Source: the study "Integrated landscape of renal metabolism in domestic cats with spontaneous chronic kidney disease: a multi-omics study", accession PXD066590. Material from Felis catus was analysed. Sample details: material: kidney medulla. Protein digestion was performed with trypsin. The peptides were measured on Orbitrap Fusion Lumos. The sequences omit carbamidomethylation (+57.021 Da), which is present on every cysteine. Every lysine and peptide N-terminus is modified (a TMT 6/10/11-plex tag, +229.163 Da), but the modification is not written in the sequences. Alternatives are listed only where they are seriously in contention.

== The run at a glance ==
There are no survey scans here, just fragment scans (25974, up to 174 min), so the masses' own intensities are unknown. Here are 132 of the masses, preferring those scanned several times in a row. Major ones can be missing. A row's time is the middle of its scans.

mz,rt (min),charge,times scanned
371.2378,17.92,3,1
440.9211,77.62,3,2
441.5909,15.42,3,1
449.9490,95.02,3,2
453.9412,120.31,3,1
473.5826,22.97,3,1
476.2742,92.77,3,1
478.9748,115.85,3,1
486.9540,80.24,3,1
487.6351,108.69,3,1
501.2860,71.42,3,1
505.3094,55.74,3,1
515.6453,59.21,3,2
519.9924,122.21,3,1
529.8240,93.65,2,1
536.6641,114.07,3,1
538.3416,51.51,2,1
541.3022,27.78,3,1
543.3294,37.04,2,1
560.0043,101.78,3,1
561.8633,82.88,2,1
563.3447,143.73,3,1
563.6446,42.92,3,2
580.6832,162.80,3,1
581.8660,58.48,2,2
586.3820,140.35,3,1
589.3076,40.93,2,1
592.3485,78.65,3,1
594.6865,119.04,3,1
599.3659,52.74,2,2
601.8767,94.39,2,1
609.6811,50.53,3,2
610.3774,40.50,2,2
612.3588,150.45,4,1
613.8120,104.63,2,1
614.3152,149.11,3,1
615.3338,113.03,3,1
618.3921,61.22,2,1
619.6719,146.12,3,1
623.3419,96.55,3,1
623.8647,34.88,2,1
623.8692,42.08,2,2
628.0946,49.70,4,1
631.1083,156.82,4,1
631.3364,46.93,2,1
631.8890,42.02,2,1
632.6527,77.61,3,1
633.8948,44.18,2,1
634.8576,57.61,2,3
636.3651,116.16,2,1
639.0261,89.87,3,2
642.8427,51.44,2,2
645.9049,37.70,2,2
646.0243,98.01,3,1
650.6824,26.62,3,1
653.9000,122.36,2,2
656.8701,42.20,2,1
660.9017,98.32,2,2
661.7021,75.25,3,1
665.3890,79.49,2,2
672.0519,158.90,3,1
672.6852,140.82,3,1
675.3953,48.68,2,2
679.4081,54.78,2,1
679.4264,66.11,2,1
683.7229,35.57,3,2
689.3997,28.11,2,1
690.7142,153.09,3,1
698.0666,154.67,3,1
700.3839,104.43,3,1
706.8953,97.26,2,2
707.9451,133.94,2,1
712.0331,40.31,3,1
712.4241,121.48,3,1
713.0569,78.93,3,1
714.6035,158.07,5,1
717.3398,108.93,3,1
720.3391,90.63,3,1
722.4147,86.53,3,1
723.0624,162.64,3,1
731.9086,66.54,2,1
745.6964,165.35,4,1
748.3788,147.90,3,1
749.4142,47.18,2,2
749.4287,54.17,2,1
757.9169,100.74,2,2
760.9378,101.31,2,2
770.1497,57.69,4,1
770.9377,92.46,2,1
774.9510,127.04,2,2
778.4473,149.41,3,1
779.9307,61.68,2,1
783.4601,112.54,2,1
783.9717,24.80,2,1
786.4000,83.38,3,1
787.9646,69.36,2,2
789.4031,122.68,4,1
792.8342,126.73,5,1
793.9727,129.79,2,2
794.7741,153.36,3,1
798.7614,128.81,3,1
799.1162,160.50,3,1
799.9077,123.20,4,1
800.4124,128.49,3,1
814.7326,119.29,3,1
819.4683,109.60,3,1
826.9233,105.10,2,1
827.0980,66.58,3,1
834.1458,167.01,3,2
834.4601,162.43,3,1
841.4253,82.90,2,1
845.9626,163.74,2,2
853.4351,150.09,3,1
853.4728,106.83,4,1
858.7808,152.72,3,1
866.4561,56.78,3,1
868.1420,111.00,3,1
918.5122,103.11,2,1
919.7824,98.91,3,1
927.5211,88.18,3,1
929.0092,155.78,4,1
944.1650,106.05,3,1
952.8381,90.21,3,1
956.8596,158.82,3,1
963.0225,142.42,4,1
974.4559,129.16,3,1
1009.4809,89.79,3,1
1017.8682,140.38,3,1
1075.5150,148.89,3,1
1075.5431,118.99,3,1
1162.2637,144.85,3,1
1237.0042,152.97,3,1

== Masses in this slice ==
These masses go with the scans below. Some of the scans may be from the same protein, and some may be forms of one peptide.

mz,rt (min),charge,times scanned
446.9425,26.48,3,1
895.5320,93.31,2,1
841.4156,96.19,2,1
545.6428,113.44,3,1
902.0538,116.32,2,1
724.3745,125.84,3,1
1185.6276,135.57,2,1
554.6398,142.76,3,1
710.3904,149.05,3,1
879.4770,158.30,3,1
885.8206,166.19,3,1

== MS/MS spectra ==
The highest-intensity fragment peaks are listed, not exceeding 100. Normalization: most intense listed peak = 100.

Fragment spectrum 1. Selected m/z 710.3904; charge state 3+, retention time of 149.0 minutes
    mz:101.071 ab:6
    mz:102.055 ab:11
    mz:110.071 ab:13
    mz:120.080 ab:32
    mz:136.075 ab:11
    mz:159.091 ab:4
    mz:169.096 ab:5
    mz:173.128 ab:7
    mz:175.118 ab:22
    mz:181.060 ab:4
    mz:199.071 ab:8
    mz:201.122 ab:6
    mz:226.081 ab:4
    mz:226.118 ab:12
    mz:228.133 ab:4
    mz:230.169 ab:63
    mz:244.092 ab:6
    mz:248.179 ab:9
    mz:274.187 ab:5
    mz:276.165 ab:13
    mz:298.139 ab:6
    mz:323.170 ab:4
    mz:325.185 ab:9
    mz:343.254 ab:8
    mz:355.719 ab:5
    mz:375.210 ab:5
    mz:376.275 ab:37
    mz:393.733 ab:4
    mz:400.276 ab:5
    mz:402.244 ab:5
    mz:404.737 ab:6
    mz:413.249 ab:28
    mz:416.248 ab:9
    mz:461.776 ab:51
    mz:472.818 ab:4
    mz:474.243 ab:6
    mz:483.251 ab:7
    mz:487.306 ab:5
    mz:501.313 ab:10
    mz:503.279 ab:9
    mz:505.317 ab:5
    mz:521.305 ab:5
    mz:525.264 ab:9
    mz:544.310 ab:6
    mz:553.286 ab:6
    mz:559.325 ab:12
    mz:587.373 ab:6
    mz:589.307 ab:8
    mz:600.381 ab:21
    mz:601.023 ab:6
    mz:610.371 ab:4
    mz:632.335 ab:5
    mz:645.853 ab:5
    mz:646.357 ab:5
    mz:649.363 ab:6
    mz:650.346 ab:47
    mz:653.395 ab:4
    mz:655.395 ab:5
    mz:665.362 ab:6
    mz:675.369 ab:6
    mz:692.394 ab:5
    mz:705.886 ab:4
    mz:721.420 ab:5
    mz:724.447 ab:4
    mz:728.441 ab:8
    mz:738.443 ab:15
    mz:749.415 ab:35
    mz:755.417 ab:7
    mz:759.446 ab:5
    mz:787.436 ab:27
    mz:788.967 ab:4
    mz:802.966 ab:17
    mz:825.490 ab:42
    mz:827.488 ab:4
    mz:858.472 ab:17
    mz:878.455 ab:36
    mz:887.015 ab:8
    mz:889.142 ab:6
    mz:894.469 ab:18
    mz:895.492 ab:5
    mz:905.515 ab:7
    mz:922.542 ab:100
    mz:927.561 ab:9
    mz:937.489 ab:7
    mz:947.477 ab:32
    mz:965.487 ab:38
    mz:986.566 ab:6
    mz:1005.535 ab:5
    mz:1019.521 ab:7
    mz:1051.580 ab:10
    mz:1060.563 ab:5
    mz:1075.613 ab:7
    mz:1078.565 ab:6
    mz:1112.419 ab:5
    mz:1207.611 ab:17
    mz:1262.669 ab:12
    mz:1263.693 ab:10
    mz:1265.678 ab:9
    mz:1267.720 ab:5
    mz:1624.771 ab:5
Best match: WSFVESLEPPQVVQVR
Estimated confidence: 0.99
From: Large ribosomal subunit protein mL45 (MRPL45, A0ABI7XXR6)
Peak annotations: 175.118 -> y1, 274.187 -> y2, 402.244 -> y3, 501.313 -> y4, 600.381 -> y5, 728.441 -> y6, 825.490 -> y7, 413.249 -> y7²⁺, 922.542 -> y8, 461.776 -> y8²⁺, 1051.580 -> y9, 416.248 -> b1, 503.279 -> b2, 650.346 -> b3, 749.415 -> b4, 878.455 -> b5, 965.487 -> b6, 1078.565 -> b7, 1207.611 -> b8, 404.737 -> y7-NH3²⁺, 905.515 -> y8-NH3, 632.335 -> b3-H2O, 947.477 -> b6-H2O, 1060.563 -> b7-H2O, 721.420 -> a4, 937.489 -> a6, 173.128 -> int(SL-CO), 201.122 -> int(SL), 226.118 -> int(PQ), 228.133 -> int(QV), 323.170 -> int(PPQ), 325.185 -> int(PQV), 521.305 -> int(PPQVV), 649.363 -> int(PPQVVQ), 101.071 -> Imm-Q, 102.055 -> Imm-E, 120.080 -> Imm-F, 159.091 -> Imm-W, 230.169 -> whole tag

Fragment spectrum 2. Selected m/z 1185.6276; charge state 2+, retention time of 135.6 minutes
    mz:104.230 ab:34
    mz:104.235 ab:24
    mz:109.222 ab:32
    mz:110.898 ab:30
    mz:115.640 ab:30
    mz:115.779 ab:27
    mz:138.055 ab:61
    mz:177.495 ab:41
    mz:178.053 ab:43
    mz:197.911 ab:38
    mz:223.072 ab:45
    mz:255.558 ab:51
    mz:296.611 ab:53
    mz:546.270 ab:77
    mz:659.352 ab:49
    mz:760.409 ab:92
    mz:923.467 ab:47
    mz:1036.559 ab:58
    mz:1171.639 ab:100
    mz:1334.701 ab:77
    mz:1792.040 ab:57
Best match: DGSGLTYIYPGTSNVILGGTR
Estimated confidence: 0.90
From: D-aspartate oxidase (DDO, A0ABI7VYI5)
Peak annotations: 1171.639 -> y12, 1334.701 -> y13, 546.270 -> b4, 659.352 -> b5, 760.409 -> b6, 923.467 -> b7, 1036.559 -> b8

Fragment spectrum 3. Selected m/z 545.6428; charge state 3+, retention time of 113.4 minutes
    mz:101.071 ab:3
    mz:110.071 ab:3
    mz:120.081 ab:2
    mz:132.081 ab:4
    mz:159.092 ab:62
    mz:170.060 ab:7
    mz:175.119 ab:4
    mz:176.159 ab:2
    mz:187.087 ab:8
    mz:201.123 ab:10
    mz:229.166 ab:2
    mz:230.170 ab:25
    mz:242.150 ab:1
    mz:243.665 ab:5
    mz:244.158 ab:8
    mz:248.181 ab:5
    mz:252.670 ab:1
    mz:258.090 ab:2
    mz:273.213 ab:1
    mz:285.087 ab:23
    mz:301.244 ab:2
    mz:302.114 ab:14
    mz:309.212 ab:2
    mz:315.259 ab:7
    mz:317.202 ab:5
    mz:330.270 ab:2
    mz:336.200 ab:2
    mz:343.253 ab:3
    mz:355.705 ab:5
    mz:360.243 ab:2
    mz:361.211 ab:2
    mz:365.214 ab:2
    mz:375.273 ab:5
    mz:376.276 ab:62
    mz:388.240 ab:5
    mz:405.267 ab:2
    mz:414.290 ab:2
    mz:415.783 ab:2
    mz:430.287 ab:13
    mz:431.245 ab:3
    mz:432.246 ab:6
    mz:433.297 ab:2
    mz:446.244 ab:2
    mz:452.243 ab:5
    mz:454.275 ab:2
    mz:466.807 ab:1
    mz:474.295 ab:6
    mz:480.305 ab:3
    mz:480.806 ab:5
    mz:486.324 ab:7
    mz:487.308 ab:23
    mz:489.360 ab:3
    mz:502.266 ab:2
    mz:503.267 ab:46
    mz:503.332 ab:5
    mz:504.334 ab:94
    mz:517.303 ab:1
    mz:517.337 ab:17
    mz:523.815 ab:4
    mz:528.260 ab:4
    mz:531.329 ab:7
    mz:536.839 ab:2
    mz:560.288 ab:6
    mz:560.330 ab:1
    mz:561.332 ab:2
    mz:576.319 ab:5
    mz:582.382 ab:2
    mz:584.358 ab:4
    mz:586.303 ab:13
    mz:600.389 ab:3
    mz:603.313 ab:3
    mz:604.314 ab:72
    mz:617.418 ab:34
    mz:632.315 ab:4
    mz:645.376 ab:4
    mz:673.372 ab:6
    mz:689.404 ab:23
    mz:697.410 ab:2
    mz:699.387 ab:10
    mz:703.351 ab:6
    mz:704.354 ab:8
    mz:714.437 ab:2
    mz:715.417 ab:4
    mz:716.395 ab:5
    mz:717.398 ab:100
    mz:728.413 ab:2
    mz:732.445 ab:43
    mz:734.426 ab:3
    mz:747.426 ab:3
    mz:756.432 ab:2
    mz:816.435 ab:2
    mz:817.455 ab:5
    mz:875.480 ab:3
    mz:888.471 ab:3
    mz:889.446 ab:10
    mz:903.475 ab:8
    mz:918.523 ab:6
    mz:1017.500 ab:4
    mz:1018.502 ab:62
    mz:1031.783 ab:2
Best match: SADTLWDIQK
Estimated confidence: 0.99
From: L-lactate dehydrogenase (LDHB, A0ABI7YQD8)
Peak annotations: 376.276 -> y1, 504.334 -> y2, 252.670 -> y2²⁺, 617.418 -> y3, 309.212 -> y3²⁺, 732.445 -> y4, 918.523 -> y5, 317.202 -> b1, 388.240 -> b2, 503.267 -> b3, 604.314 -> b4, 717.398 -> b5, 903.475 -> b6, 1018.502 -> b7, 486.324 -> y2-H2O, 487.308 -> y2-NH3, 244.158 -> y2-NH3²⁺, 600.389 -> y3-NH3, 714.437 -> y4-H2O, 715.417 -> y4-NH3, 586.303 -> b4-H2O, 699.387 -> b5-H2O, 360.243 -> a2, 576.319 -> a4, 689.404 -> a5, 875.480 -> a6, 242.150 -> int(IQ), 302.114 -> int(WD), 101.071 -> Imm-Q, 159.092 -> Imm-W, 230.170 -> whole tag

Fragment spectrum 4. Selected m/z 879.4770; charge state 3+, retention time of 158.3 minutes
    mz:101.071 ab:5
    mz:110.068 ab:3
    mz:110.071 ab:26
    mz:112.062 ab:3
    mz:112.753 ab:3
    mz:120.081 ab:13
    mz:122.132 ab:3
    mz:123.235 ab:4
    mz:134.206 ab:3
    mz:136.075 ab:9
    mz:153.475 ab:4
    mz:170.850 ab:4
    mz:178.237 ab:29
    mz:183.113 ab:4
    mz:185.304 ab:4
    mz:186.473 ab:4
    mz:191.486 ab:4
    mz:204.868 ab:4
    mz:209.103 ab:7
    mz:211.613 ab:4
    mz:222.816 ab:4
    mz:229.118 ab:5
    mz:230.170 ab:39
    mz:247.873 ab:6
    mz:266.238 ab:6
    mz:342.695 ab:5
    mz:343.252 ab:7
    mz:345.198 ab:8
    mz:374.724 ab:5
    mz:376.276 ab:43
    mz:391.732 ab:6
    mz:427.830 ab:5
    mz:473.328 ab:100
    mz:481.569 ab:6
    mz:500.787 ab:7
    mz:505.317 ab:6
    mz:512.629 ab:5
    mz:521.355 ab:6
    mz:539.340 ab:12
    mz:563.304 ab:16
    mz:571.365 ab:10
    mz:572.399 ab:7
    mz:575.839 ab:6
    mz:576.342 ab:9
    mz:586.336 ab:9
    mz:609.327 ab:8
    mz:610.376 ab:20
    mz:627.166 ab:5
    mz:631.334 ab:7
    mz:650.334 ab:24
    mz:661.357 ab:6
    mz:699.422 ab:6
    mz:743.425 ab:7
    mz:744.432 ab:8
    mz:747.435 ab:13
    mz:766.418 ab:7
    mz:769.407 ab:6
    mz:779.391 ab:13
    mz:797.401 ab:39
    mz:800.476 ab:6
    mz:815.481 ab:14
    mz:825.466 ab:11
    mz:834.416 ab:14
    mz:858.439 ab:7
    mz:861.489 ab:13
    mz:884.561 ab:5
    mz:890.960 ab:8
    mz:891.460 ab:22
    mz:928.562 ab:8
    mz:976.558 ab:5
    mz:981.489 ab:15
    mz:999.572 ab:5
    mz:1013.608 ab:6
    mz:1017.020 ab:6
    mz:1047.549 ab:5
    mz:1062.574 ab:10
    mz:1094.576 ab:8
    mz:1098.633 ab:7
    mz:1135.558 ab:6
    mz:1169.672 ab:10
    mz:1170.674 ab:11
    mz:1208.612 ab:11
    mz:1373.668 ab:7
Best match: DFASFPSINLQQMLNEVPK
Estimated confidence: 0.99
From: Glycosyl transferase CAP10 domain-containing protein (POGLUT3, A0ABI7XIP8)
Peak annotations: 376.276 -> y1, 473.328 -> y2, 572.399 -> y3, 815.481 -> y5, 928.562 -> y6, 345.198 -> b1, 563.304 -> b3, 650.334 -> b4, 797.401 -> b5, 981.489 -> b7, 1094.576 -> b8, 1208.612 -> b9, 779.391 -> b5-H2O, 769.407 -> a5, 101.071 -> Imm-Q, 120.081 -> Imm-F, 230.170 -> whole tag

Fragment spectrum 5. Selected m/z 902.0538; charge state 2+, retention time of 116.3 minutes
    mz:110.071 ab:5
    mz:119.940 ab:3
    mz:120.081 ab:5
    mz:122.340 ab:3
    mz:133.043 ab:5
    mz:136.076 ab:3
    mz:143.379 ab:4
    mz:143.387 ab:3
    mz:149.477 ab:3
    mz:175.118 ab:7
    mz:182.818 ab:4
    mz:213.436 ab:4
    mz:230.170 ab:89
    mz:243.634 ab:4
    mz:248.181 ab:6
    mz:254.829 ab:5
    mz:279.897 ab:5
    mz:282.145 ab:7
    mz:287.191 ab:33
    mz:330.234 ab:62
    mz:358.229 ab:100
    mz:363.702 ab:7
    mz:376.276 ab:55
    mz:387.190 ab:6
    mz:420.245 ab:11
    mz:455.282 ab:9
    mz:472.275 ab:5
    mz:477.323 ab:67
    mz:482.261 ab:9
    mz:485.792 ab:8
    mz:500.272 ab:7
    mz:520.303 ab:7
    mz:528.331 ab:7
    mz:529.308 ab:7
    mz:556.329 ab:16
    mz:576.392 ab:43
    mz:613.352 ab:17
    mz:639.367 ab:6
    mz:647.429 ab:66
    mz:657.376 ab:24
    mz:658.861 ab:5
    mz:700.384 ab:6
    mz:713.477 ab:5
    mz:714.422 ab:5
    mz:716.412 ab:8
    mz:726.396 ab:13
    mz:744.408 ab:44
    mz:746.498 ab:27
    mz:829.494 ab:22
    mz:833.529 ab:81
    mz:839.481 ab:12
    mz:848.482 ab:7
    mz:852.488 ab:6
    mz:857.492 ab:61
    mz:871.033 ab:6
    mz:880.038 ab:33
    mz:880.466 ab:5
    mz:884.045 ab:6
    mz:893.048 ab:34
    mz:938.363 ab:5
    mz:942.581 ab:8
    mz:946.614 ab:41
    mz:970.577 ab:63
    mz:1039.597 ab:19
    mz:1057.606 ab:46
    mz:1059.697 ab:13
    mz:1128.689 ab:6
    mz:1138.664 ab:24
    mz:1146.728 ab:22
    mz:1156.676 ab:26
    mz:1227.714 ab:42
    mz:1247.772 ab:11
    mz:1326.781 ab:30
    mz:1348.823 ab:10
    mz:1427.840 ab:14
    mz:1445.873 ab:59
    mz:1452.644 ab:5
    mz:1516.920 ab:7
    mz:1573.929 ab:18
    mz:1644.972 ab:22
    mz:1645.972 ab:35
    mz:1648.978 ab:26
Best match: GAPTTSLISVAVTK
Estimated confidence: 0.99
From: aldehyde dehydrogenase (NAD(+)) (ALDH7A1, A0ABI7ZXA3)
Peak annotations: 376.276 -> y1, 477.323 -> y2, 576.392 -> y3, 647.429 -> y4, 746.498 -> y5, 833.529 -> y6, 946.614 -> y7, 1059.697 -> y8, 1146.728 -> y9, 1247.772 -> y10, 1348.823 -> y11, 1445.873 -> y12, 1516.920 -> y13, 287.191 -> b1, 358.229 -> b2, 455.282 -> b3, 556.329 -> b4, 657.376 -> b5, 744.408 -> b6, 857.492 -> b7, 970.577 -> b8, 1057.606 -> b9, 1156.676 -> b10, 1227.714 -> b11, 1326.781 -> b12, 1427.840 -> b13, 639.367 -> b5-H2O, 726.396 -> b6-H2O, 839.481 -> b7-H2O, 1039.597 -> b9-H2O, 1138.664 -> b10-H2O, 330.234 -> a2, 528.331 -> a4, 716.412 -> a6, 829.494 -> a7, 942.581 -> a8, 1128.689 -> a10, 893.048 -> p-H2O²⁺, 387.190 -> int(PTTS), 500.272 -> int(PTTSL), 613.352 -> int(PTTSLI), 230.170 -> whole tag

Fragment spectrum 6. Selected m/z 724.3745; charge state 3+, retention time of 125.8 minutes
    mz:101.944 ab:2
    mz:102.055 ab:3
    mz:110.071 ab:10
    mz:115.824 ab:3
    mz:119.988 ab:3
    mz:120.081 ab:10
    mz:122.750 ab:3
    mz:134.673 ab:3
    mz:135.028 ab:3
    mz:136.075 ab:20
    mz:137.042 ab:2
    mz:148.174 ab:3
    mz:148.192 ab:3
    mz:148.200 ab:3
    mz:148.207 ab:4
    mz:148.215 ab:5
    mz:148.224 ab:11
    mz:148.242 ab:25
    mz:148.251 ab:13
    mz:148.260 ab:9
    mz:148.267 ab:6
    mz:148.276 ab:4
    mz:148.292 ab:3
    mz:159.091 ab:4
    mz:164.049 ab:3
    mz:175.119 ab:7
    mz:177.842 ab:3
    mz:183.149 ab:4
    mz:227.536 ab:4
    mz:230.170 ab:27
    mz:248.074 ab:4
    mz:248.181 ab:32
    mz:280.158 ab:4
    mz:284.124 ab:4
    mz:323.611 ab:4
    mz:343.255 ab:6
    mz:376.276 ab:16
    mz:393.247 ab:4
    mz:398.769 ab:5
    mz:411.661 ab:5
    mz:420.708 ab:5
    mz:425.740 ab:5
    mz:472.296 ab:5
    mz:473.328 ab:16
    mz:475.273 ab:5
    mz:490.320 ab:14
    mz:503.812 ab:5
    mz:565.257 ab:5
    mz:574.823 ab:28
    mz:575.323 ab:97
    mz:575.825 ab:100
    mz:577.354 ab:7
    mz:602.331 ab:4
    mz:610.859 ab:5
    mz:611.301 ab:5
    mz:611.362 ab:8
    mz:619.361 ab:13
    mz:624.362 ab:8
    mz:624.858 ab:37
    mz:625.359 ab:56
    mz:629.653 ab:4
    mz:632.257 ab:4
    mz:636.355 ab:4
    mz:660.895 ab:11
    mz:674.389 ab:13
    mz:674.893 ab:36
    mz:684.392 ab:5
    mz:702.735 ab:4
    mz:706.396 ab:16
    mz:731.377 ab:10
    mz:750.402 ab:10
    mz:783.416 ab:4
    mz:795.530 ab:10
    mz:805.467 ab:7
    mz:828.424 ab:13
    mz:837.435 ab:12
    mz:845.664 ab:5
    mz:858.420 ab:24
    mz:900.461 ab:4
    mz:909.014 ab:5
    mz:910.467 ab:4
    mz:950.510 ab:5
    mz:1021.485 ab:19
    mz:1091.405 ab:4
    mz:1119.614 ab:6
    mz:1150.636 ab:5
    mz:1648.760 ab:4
Best match: FSYSSGYVTLSMENK
Estimated confidence: 0.99
From: Complement C5 (C5, A0ABI7X0N2)
Peak annotations: 376.276 -> y1, 490.320 -> y2, 619.361 -> y3, 750.402 -> y4, 837.435 -> y5, 950.510 -> y6, 1150.636 -> y8, 575.825 -> y8²⁺, 858.420 -> b6, 1021.485 -> b7, 602.331 -> y3-NH3, 102.055 -> Imm-E, 120.081 -> Imm-F, 136.075 -> Imm-Y, 230.170 -> whole tag

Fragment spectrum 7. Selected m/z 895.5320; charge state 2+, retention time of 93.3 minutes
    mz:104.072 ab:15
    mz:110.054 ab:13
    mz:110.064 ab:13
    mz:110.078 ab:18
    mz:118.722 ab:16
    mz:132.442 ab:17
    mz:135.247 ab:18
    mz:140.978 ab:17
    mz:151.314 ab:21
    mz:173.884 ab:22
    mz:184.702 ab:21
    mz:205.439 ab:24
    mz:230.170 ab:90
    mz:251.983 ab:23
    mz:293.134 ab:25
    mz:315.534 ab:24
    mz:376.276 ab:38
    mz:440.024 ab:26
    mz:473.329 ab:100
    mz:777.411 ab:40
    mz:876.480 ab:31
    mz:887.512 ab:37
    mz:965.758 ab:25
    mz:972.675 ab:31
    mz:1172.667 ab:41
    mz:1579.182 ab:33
Best match: FQNSAVLTVQPK
Estimated confidence: 0.90
From: Complement C5 (C5, A0ABI7X0N2)
Peak annotations: 376.276 -> y1, 473.329 -> y2, 777.411 -> b5, 876.480 -> b6, 1172.667 -> b9-NH3, 230.170 -> whole tag

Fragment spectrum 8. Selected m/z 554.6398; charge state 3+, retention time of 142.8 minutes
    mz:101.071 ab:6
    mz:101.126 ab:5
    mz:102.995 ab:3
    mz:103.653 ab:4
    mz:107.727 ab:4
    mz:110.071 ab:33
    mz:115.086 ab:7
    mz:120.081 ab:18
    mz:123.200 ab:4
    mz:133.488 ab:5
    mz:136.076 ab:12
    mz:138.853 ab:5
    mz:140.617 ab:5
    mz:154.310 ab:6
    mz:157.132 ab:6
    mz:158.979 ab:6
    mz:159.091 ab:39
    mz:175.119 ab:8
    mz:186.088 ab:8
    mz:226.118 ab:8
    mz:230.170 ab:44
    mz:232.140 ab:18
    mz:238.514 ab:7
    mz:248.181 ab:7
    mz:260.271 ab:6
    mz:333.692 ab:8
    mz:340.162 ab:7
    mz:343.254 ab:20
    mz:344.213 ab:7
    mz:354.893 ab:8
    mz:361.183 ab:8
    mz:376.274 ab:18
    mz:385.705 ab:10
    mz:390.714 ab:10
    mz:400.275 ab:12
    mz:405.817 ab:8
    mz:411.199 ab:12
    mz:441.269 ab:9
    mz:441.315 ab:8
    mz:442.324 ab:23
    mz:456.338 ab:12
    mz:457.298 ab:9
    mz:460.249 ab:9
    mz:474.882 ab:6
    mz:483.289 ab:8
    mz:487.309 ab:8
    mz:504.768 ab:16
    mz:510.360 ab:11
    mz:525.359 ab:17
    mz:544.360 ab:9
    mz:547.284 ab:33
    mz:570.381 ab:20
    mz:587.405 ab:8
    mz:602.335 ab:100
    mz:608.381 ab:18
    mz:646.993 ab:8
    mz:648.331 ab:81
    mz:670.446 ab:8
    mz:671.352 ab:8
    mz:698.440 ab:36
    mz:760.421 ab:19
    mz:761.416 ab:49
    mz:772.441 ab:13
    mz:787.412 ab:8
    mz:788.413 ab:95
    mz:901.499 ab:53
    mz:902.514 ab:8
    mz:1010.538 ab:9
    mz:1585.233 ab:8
Best match: AVSDWLITSVEGR
Estimated confidence: 0.99
From: Nicalin (NCLN, A0ABI8ARF0)
Peak annotations: 175.119 -> y1, 232.140 -> y2, 361.183 -> y3, 460.249 -> y4, 547.284 -> y5, 648.331 -> y6, 761.416 -> y7, 400.275 -> b2, 487.309 -> b3, 602.335 -> b4, 788.413 -> b5, 901.499 -> b6, 760.421 -> a5, 159.091 -> Imm-W, 230.170 -> whole tag

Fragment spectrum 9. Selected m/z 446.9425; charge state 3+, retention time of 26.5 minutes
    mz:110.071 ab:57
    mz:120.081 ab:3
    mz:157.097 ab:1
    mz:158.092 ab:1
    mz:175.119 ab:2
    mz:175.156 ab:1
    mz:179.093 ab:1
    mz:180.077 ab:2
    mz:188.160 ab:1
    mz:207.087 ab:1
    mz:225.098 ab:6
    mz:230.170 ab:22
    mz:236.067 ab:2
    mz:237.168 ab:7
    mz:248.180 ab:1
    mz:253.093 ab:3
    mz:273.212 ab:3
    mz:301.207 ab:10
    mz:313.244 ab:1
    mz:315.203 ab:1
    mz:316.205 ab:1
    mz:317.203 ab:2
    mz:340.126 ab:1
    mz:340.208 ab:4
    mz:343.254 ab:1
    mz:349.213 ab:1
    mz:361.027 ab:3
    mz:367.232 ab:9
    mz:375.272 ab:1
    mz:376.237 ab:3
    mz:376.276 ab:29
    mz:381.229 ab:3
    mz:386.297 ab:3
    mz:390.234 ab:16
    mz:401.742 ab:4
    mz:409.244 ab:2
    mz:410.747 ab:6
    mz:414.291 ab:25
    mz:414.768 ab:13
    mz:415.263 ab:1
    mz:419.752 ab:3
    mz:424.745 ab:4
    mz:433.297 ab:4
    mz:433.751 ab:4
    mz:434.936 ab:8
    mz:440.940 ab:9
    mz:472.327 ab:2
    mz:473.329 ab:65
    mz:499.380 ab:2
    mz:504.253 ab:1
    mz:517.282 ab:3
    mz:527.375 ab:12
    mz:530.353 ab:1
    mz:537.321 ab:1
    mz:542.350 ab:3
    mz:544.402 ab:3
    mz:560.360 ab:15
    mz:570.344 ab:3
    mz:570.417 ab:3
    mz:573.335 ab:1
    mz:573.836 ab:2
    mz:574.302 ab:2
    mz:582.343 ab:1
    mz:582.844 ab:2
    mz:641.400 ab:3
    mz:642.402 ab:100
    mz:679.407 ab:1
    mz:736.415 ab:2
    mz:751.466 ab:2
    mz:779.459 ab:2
Best match: ALIDHSPK
Estimated confidence: 0.99
From: NADH dehydrogenase [ubiquinone] 1 beta subcomplex subunit 5, mitochondrial (A0ABI7XVY1)
Peak annotations: 376.276 -> y1, 473.329 -> y2, 237.168 -> y2²⁺, 560.360 -> y3, 349.213 -> y4²⁺, 301.207 -> b1, 414.291 -> b2, 527.375 -> b3, 642.402 -> b4, 779.459 -> b5, 390.234 -> b5²⁺, 433.751 -> b6²⁺, 542.350 -> y3-H2O, 679.407 -> y4-H2O, 340.208 -> y4-H2O²⁺, 381.229 -> b5-H2O²⁺, 424.745 -> b6-H2O²⁺, 273.212 -> a1, 386.297 -> a2, 499.380 -> a3, 751.466 -> a5, 440.940 -> p-H2O³⁺, 207.087 -> int(HS-H2O), 225.098 -> int(HS), 253.093 -> int(DH), 340.126 -> int(DHS), 110.071 -> Imm-H, 230.170 -> whole tag

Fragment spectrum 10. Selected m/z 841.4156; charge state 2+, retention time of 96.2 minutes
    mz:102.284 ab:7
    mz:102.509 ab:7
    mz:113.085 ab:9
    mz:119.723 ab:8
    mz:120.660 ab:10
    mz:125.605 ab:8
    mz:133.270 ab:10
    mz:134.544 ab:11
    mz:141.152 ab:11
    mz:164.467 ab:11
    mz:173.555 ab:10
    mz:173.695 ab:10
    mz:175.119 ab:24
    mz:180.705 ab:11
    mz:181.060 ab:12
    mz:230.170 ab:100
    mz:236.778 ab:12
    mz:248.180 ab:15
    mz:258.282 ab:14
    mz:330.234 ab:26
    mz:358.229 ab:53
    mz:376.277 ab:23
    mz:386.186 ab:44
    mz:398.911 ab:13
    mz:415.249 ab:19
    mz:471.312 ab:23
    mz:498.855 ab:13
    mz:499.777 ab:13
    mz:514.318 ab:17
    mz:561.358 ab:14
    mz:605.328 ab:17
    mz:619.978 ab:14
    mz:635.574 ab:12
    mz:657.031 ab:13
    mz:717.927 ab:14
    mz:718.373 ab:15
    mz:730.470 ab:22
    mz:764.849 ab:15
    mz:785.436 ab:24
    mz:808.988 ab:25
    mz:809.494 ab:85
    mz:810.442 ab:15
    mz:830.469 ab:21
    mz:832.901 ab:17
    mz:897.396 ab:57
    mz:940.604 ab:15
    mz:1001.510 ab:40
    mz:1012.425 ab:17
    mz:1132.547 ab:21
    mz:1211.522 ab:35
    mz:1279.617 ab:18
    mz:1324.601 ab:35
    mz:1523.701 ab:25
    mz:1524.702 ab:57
Best match: QLAQDSEMFPMR
Estimated confidence: 0.99
From: D-aspartate oxidase (DDO, A0ABI7VYI5)
Peak annotations: 175.119 -> y1, 897.396 -> y7, 1012.425 -> y8, 1211.522 -> y10, 1324.601 -> y11, 358.229 -> b1, 471.312 -> b2, 785.436 -> b5, 1001.510 -> b7, 1132.547 -> b8, 1279.617 -> b9, 386.186 -> y3-NH3, 330.234 -> a1, 832.901 -> p-NH3²⁺, 230.170 -> whole tag

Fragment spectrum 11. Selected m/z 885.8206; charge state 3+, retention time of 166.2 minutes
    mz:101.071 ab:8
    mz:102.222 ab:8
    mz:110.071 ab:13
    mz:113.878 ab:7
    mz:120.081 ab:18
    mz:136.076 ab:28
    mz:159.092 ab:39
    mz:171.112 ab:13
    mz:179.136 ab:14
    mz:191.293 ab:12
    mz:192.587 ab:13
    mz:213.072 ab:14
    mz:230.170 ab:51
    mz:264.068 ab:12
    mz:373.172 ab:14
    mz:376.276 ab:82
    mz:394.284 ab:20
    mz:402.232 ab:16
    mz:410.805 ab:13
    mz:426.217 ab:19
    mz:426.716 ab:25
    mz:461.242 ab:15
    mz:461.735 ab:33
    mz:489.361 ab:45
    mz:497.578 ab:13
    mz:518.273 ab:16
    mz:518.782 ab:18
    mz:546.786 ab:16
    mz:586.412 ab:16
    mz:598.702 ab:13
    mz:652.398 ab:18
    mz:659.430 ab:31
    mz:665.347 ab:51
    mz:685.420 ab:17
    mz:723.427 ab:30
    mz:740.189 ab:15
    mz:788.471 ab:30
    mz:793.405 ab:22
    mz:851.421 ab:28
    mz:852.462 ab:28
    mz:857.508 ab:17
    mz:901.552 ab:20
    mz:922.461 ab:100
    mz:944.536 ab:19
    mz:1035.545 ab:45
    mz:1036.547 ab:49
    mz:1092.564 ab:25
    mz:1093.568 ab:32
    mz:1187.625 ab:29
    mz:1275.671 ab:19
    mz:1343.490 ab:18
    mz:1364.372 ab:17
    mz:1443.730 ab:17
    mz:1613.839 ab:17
Best match: GYTNWAIGLSVADLIESM[Oxidation]LK
Estimated confidence: 0.90
From: L-lactate dehydrogenase (LDHB, A0ABI7YQD8)
Peak annotations: 376.276 -> y1, 489.361 -> y2, 723.427 -> y4, 852.462 -> y5, 665.347 -> b4, 851.421 -> b5, 922.461 -> b6, 1035.545 -> b7, 1092.564 -> b8, 659.430 -> y4-CH4SO, 788.471 -> y5-CH4SO, 901.552 -> y6-CH4SO, 1187.625 -> b9-H2O, 1275.671 -> b10-NH3, 171.112 -> int(IG), 373.172 -> int(SVAD), 136.076 -> Imm-Y, 159.092 -> Imm-W, 230.170 -> whole tag, 1036.547 -> b7 M+1, 1093.568 -> b8 M+1

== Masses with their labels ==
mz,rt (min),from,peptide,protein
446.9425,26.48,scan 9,ALIDHSPK,"NADH dehydrogenase [ubiquinone] 1 beta subcomplex subunit 5, mitochondrial (A0ABI7XVY1)"
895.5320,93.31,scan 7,FQNSAVLTVQPK,Complement C5 (A0ABI7X0N2)
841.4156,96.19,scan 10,QLAQDSEMFPMR,DDO
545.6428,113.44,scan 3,SADTLWDIQK,LDHB
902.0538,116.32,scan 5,GAPTTSLISVAVTK,ALDH7A1
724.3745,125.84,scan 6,FSYSSGYVTLSMENK,Complement C5 (A0ABI7X0N2)
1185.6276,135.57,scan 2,DGSGLTYIYPGTSNVILGGTR,DDO
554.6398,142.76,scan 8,AVSDWLITSVEGR,NCLN
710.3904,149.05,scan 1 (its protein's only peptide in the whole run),WSFVESLEPPQVVQVR,MRPL45 (rests on one peptide)
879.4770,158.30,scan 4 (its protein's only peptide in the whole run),DFASFPSINLQQMLNEVPK,POGLUT3 (rests on one peptide)
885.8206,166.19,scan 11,GYTNWAIGLSVADLIESM[Oxidation]LK,LDHB

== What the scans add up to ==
- Scans 2 and 10: 2 peptides of D-aspartate oxidase (DDO, A0ABI7VYI5). These scans cover residues 222-233 and 250-270 of its 375 residues.
- Scans 3 and 11: 2 peptides of L-lactate dehydrogenase (LDHB, A0ABI7YQD8). These scans cover residues 264-283 and 337-346 of its 351 residues.
- Scans 6 and 7: 2 peptides of Complement C5 (C5, A0ABI7X0N2). These scans cover residues 64-90 of its 1680 residues.